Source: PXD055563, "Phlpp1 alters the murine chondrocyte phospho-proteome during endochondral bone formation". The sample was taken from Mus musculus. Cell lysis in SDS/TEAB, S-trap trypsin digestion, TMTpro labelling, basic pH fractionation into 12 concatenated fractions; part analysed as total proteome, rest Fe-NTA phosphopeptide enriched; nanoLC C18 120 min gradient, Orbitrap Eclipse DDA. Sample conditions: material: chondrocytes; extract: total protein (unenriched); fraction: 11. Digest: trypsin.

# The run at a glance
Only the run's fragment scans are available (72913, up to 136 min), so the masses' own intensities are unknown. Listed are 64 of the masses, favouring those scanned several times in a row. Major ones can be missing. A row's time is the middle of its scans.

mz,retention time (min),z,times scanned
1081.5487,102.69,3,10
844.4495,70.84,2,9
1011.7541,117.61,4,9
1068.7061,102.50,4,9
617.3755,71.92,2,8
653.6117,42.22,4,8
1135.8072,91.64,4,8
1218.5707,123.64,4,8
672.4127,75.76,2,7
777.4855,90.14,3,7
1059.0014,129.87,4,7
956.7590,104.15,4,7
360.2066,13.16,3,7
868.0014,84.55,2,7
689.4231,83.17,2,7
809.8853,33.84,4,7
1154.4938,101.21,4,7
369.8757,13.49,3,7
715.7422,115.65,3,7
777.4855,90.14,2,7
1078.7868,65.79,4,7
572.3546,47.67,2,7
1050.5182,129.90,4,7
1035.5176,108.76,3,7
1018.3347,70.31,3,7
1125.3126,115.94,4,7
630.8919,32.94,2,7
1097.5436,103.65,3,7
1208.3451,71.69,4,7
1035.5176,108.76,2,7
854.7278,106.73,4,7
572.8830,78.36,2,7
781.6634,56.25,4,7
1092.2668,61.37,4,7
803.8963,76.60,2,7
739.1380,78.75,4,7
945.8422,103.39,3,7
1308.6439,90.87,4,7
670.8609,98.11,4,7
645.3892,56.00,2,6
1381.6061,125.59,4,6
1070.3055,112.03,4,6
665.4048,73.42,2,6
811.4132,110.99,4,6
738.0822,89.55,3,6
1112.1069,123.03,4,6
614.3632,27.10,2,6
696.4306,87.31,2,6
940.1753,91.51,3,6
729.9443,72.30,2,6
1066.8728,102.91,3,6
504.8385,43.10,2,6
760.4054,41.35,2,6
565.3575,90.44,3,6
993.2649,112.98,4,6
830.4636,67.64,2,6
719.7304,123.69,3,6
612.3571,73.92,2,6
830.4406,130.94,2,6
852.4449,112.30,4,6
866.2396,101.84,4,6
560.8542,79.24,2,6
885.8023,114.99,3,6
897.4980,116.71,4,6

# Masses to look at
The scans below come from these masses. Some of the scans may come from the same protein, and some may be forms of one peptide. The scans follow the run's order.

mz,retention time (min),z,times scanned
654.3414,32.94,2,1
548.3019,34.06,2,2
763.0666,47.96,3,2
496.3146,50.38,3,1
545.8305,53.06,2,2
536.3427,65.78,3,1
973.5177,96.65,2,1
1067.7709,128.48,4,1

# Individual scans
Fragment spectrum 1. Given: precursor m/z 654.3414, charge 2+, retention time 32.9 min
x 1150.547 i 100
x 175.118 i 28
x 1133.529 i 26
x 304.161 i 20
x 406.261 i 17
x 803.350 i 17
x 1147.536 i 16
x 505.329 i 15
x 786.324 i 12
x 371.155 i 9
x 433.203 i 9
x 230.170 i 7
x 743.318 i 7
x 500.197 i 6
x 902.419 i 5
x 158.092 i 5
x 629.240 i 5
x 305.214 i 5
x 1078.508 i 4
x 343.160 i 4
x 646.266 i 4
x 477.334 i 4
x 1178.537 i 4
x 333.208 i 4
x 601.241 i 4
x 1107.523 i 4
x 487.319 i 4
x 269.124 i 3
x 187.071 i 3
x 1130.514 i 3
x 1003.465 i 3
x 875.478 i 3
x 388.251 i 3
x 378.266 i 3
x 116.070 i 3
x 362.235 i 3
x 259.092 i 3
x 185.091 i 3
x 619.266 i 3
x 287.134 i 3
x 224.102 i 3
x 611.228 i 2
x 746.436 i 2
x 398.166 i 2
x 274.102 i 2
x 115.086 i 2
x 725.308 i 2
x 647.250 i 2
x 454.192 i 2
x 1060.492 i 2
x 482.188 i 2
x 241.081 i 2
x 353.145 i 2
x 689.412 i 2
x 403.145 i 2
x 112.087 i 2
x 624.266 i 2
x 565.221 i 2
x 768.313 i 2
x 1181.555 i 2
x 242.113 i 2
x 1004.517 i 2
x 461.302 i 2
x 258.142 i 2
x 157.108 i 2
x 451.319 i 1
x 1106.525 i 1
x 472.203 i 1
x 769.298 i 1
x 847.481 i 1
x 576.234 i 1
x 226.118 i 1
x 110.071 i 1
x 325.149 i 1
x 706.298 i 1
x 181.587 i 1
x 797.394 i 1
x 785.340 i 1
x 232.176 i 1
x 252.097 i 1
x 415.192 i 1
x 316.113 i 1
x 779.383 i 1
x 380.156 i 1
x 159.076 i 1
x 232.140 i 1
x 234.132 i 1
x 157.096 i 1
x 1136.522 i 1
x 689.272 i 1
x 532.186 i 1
Fragment assignments: y(1) +R = 175.118, y(2) +E = 304.161, y(3) +E = 433.203, y(5) +GE = 619.266, y(6) +S = 706.298, y(7) +P = 803.350, y(8) +V = 902.419, b(1) +[TMTpro]-T = 406.261, b(2) +V = 505.329, b(4) +PS = 689.412, b(5) +G = 746.436, b(6) +E = 875.478, b(7) +E = 1004.517, y(1)-18 = 157.108, y(1)-17 = 158.092, y(2)-17 = 287.134, y(3)-18 = 415.192, y(6)-17 = 689.272, y(7)-18 = 785.340, y(7)-17 = 786.324, b(2)-18 = 487.319, a(1) = 378.266, a(2) = 477.334, a(6) = 847.481, PSG-18 internal = 224.102, PSG internal = 242.113, SGE internal = 274.102, GEE internal = 316.113, PSGE internal = 371.155, SGEE internal = 403.145, PSGEE internal = 500.197, PSGEEE internal = 629.240, imm(R-17) = 112.087, intact tag = 305.214
Candidates:
#1 [TMTpro]-TVPSGEEER (almost certain)

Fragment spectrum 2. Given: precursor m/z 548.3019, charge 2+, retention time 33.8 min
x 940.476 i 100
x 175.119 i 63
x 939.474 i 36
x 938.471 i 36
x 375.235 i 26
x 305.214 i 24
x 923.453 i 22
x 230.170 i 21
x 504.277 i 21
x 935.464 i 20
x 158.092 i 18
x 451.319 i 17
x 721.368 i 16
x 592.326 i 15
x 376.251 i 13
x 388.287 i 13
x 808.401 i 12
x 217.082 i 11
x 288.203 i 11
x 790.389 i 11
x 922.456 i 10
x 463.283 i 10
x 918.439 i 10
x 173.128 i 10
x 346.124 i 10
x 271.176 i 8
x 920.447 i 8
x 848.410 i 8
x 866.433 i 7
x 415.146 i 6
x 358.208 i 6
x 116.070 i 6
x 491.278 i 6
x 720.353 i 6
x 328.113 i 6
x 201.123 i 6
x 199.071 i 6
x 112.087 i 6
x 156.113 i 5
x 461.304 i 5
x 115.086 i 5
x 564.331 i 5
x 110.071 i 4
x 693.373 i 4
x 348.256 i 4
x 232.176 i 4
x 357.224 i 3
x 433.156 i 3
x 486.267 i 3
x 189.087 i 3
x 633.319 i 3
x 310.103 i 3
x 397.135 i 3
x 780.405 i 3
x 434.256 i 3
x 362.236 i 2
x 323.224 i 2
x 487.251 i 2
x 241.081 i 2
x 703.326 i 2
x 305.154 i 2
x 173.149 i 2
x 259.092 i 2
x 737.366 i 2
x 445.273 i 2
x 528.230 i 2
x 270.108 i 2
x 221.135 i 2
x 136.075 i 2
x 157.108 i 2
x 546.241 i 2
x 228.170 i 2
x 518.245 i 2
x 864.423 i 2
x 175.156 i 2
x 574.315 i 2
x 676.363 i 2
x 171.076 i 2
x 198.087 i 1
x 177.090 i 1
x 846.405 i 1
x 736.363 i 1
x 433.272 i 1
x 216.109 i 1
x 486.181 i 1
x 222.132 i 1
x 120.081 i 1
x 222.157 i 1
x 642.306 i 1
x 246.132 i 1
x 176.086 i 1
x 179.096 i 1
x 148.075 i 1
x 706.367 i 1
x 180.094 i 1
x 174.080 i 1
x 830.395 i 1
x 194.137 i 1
Fragment assignments: y(1) +R = 175.119, y(2) +L = 288.203, y(3) +S = 375.235, y(4) +E = 504.277, y(5) +E = 633.319, y(6) +S = 720.353, b(1) +[TMTpro]-A = 376.251, b(2) +S = 463.283, b(3) +E = 592.326, b(4) +E = 721.368, b(5) +S = 808.401, y(1)-18 = 157.108, y(1)-17 = 158.092, y(2)-17 = 271.176, y(3)-18 = 357.224, y(3)-17 = 358.208, y(4)-18 = 486.267, y(4)-17 = 487.251, y(6)-17 = 703.326, b(2)-18 = 445.273, b(3)-18 = 574.315, b(5)-18 = 790.389, a(1) = 348.256, a(3) = 564.331, a(4) = 693.373, a(5) = 780.405, SEE-18 internal = 328.113, SEE internal = 346.124, SEES internal = 433.156, imm(R-17) = 112.087, intact tag = 305.214
Candidates:
#1 [TMTpro]-ASEESLR (almost certain)

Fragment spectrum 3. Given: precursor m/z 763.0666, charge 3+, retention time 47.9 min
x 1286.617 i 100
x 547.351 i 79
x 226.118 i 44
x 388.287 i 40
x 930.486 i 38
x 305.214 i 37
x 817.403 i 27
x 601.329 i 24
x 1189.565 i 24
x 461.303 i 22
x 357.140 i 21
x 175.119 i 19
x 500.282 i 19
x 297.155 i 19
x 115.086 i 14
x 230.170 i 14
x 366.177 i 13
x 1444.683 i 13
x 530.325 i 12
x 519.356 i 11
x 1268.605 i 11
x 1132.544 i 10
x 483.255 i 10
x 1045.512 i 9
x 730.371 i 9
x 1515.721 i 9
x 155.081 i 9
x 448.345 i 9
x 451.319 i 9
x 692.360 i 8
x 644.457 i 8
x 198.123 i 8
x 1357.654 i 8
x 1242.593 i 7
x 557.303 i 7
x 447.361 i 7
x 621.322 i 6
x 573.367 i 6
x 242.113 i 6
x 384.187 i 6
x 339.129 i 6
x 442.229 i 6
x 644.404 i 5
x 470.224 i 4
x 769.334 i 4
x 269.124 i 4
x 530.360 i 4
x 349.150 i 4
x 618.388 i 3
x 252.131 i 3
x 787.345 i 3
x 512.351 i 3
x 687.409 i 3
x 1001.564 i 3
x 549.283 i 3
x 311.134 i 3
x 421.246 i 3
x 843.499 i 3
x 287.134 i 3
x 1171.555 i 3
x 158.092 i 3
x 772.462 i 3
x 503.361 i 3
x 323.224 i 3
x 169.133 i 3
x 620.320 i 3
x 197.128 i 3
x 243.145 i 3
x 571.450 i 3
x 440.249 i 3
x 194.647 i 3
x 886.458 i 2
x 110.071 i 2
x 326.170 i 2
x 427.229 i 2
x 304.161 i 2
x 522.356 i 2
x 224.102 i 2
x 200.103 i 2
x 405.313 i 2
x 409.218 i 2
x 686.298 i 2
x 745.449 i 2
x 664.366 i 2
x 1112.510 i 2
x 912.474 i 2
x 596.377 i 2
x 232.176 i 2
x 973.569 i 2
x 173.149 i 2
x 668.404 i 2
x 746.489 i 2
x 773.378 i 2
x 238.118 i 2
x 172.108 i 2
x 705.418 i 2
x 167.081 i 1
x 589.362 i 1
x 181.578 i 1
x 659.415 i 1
Fragment assignments: y(1) +R = 175.119, y(2) +E = 304.161, y(4) +PV = 500.282, y(5) +T = 601.329, y(6) +E = 730.371, y(7) +S = 817.403, y(8) +L = 930.486, y(9) +D = 1045.512, y(10) +S = 1132.544, y(11) +G = 1189.565, y(12) +P = 1286.617, y(13) +A = 1357.654, y(14) +S = 1444.683, y(15) +A = 1515.721, b(2) +NK[TMTpro] = 547.351, b(3) +P = 644.404, b(4) +Q = 772.462, b(5) +A = 843.499, b(7) +SA = 1001.564, y(1)-17 = 158.092, y(2)-17 = 287.134, y(4)-17 = 483.255, y(8)-18 = 912.474, y(11)-18 = 1171.555, y(12)-18 = 1268.605, b(2)-17 = 530.325, a(2) = 519.356, a(7) = 973.569, PG internal = 155.081, PV-28 internal = 169.133, QA-28 internal = 172.108, PV internal = 197.128, PQ-28 internal = 198.123, QA internal = 200.103, PGS-18 internal = 224.102, PQ internal = 226.118, PGS internal = 242.113, PQA internal = 297.155, PVE internal = 326.170, PGSD internal = 357.140, PQAS internal = 384.187, PGSDL internal = 470.224, K[TMTpro]P internal = 530.360, intact tag = 305.214
Candidates:
#1 NK[TMTpro]PQASAPGSDLSETPVER (almost certain)

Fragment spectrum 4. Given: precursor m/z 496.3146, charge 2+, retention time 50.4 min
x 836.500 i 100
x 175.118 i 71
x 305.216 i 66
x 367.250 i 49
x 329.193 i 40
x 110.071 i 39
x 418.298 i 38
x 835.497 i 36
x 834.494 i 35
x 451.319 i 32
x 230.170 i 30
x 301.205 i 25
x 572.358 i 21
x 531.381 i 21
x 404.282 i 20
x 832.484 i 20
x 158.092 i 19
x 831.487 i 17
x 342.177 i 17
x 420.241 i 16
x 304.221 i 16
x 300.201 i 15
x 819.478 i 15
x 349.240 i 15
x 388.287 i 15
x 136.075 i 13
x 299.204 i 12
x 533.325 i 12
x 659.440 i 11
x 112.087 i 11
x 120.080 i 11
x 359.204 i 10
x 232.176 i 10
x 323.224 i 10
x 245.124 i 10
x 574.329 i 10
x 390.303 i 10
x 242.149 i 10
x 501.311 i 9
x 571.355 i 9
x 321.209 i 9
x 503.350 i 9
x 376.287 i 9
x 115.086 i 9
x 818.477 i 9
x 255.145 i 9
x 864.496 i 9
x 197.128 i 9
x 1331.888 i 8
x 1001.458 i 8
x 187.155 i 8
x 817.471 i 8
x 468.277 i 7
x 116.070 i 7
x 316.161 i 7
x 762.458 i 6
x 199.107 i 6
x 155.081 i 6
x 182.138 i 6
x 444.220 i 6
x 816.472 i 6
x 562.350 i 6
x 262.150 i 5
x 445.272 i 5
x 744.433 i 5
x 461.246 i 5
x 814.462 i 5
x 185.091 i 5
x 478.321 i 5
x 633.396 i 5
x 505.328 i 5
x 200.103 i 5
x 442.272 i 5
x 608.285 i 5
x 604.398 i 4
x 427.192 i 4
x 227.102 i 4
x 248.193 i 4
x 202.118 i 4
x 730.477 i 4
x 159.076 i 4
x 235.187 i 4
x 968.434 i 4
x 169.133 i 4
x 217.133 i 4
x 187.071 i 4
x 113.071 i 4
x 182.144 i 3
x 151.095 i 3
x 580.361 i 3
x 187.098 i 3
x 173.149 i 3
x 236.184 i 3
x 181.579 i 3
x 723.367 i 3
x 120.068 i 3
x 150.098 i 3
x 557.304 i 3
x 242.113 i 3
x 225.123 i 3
Fragment assignments: none made
Candidates: no reliable match

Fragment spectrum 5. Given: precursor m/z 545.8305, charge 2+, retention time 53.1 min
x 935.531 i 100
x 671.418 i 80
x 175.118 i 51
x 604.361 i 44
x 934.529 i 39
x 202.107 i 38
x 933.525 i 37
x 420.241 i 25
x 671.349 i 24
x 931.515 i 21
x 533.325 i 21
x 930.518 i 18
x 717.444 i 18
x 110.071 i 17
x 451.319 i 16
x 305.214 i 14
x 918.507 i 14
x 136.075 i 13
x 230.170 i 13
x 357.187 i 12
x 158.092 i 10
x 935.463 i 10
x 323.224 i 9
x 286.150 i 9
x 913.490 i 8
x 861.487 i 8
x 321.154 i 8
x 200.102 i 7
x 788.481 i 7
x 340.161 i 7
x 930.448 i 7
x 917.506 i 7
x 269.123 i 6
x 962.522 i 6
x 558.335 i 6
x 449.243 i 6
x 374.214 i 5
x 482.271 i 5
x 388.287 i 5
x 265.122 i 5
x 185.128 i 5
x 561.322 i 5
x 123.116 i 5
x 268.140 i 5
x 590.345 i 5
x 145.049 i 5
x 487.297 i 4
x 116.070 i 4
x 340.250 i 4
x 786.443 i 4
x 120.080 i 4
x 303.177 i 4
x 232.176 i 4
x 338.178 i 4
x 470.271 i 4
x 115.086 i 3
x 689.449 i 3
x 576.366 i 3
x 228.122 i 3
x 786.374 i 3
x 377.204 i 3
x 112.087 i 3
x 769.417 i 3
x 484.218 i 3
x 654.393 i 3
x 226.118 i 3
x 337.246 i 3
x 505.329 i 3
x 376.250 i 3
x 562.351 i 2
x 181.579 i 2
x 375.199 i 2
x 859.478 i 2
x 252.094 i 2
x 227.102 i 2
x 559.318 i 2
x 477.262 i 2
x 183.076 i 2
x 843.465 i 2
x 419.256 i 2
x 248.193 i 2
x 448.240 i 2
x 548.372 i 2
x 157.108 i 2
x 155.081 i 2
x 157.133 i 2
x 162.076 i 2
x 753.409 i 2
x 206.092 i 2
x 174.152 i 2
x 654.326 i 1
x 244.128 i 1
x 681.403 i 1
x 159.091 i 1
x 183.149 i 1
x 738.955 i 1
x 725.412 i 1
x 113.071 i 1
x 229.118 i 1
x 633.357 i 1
Fragment assignments: y(1) +R = 175.118, y(2) +Q = 303.177, y(3) +A = 374.214, y(4) +I = 487.297, y(5) +A = 558.335, y(6) +I = 671.418, b(1) +[TMTpro]-D = 420.241, b(2) +I = 533.325, b(3) +A = 604.361, b(4) +I = 717.444, b(5) +A = 788.481, y(1)-18 = 157.108, y(1)-17 = 158.092, y(2)-17 = 286.150, y(3)-17 = 357.187, y(4)-17 = 470.271, y(6)-17 = 654.393, a(2) = 505.329, a(3) = 576.366, a(4) = 689.449, imm(R-17) = 112.087, intact tag = 305.214
Candidates:
#1 [TMTpro]-DIAIAQR (almost certain)

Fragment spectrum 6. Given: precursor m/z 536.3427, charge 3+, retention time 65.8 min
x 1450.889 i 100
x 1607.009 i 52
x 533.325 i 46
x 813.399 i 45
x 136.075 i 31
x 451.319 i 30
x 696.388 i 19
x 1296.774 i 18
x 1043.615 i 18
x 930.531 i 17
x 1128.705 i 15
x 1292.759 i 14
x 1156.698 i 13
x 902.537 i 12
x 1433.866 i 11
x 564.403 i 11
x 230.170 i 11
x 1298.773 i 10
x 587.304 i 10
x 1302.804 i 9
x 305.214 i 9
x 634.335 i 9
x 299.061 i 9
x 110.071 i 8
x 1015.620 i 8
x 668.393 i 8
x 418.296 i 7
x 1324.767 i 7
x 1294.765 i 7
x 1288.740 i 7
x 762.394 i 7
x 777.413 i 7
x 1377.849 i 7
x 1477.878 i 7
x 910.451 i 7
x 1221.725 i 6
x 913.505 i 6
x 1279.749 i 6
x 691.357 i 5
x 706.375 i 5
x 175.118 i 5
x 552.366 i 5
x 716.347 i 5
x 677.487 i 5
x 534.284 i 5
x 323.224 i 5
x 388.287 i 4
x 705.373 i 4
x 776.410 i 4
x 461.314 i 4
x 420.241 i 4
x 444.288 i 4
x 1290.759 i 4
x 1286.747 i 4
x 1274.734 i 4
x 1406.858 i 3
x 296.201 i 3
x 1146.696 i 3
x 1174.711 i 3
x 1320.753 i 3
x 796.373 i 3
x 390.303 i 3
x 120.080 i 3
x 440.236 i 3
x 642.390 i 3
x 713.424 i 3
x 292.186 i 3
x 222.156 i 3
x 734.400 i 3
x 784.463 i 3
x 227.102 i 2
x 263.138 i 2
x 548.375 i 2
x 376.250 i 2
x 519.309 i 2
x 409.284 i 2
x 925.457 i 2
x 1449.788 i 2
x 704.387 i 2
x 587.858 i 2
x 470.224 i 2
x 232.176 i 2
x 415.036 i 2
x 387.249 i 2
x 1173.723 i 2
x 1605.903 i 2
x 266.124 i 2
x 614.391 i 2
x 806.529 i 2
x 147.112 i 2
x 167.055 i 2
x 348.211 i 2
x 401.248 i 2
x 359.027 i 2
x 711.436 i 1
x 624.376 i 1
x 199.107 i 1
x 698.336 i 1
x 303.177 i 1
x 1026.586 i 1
Fragment assignments: y(1) +K[TMTpro] = 451.319, y(2) +L = 564.403, y(3) +L = 677.487, y(4) +E = 806.529, y(8) = 1146.696, b(1) +[TMTpro]-R = 461.314, b(5)^2 = 401.248, b(6) +E = 930.531, b(7) +L = 1043.615, b(8) +L = 1156.698, b(3)-17 = 642.390, b(4)-17 = 713.424, b(5)-17 = 784.463, b(6)-17 = 913.505, b(7)-17 = 1026.586, a(6) = 902.537, a(7) = 1015.620, a(8) = 1128.705, precursor = 1607.009, intact tag = 305.214
Candidates:
#1 [TMTpro]-RPTAAELLK[TMTpro] (almost certain)

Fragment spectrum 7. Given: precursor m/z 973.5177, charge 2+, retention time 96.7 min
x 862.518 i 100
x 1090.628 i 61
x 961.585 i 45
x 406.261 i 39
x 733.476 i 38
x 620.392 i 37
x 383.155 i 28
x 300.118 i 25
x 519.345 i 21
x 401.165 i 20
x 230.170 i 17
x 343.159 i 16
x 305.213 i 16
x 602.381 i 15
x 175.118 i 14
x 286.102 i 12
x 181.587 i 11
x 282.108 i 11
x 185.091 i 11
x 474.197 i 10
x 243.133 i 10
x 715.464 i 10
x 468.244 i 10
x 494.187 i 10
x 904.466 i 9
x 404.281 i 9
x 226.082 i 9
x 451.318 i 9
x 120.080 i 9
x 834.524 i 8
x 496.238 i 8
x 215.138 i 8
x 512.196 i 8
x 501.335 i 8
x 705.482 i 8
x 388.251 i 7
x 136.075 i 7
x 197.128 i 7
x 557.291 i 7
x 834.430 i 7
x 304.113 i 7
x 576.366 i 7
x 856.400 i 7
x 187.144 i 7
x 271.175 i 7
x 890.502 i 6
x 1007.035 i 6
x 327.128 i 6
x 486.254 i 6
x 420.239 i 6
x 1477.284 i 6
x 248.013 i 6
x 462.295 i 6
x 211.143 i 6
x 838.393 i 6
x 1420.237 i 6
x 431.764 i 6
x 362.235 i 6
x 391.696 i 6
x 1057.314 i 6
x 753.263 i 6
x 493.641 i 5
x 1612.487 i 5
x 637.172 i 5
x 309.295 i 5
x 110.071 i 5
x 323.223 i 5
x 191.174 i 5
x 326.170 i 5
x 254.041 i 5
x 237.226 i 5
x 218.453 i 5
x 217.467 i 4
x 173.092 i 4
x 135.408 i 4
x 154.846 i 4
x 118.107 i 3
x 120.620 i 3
Fragment assignments: none made
Candidates: none found

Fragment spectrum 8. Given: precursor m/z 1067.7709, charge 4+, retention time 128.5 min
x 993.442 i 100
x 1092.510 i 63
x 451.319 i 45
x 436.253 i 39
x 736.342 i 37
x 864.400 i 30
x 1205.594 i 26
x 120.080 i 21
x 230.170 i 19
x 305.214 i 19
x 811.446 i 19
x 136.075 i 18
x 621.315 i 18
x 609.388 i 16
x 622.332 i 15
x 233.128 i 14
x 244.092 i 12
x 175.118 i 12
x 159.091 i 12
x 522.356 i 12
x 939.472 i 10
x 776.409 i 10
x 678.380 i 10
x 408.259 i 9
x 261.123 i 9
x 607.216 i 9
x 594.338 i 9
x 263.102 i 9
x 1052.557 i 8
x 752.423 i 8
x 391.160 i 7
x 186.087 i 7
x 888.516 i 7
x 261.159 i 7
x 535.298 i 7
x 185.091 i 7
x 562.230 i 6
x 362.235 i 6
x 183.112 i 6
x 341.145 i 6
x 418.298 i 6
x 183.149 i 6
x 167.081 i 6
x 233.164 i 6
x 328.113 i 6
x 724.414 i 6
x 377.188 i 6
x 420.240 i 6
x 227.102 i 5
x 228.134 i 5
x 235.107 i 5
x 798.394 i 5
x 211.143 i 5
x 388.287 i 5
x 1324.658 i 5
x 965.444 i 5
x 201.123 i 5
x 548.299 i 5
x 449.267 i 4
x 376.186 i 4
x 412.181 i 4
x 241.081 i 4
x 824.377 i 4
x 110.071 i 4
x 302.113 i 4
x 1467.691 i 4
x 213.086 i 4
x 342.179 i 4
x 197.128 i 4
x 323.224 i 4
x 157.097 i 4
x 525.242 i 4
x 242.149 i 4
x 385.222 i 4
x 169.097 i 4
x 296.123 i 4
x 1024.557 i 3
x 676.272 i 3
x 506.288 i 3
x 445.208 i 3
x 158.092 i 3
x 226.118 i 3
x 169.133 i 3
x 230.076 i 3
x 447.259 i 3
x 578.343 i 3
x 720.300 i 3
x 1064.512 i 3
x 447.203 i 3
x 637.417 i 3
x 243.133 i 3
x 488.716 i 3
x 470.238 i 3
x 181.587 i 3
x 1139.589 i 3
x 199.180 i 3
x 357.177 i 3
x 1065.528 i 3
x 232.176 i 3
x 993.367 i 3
Fragment assignments: y(1) +K[TMTpro] = 451.319, y(2) +A = 522.356, y(3) +S = 609.388, y(4) +D = 724.414, y(5) +S = 811.446, y(7) +NV = 1024.557, y(8) +D = 1139.589, b(1) +[TMTpro]-G = 362.235, b(2) +S = 449.267, b(3) +G = 506.288, b(4) +D = 621.315, b(5) +D = 736.342, b(6) +Q = 864.400, b(7) +E = 993.442, b(8) +V = 1092.510, b(9) +L = 1205.594, b(11) +FD = 1467.691, a(7) = 965.444, a(8) = 1064.512, PS-28 internal = 157.097, GQ-28 internal = 158.092, PS-18 internal = 167.081, PS internal = 185.091, GQ internal = 186.087, QV internal = 228.134, DN internal = 230.076, PY-28 internal = 233.128, LF-28 internal = 233.164, FD-28 internal = 235.107, QI internal = 242.149, DQ internal = 244.092, PY internal = 261.123, LF internal = 261.159, FD internal = 263.102, WD internal = 302.113, QEV internal = 357.177, LFD internal = 376.186, FDQ internal = 391.160, PSPY internal = 445.208, PYW internal = 447.203, PYWD internal = 562.230, PYWDN internal = 676.272, imm(F) = 120.080, imm(Y) = 136.075, imm(W) = 159.091, intact tag = 305.214
Candidates:
#1 [TMTpro]-GSGDDQEVLFDQILMGQVDFPSPYWDNVSDSAK[TMTpro] (almost certain)

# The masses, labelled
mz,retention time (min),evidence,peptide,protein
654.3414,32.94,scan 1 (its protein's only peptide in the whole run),[TMTpro]-TVPSGEEER,Zfp185 (rests on one peptide)
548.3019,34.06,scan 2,[TMTpro]-ASEESLR,Morc2a
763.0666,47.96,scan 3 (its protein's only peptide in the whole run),NK[TMTpro]PQASAPGSDLSETPVER,Pinx1 (rests on one peptide)
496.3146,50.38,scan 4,no label,-
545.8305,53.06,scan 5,[TMTpro]-DIAIAQR,Morc2a
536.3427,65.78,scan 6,[TMTpro]-RPTAAELLK[TMTpro],Stk39
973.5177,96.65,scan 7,no label,-
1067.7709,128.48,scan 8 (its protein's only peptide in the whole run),[TMTpro]-GSGDDQEVLFDQILMGQVDFPSPYWDNVSDSAK[TMTpro],Dclk1 (rests on one peptide)

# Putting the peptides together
- Scans 2 and 5: 2 peptides of ATPase MORC2A (Morc2a, Q69ZX6). These scans cover residues 453-459 and 973-979 of its 1030 residues.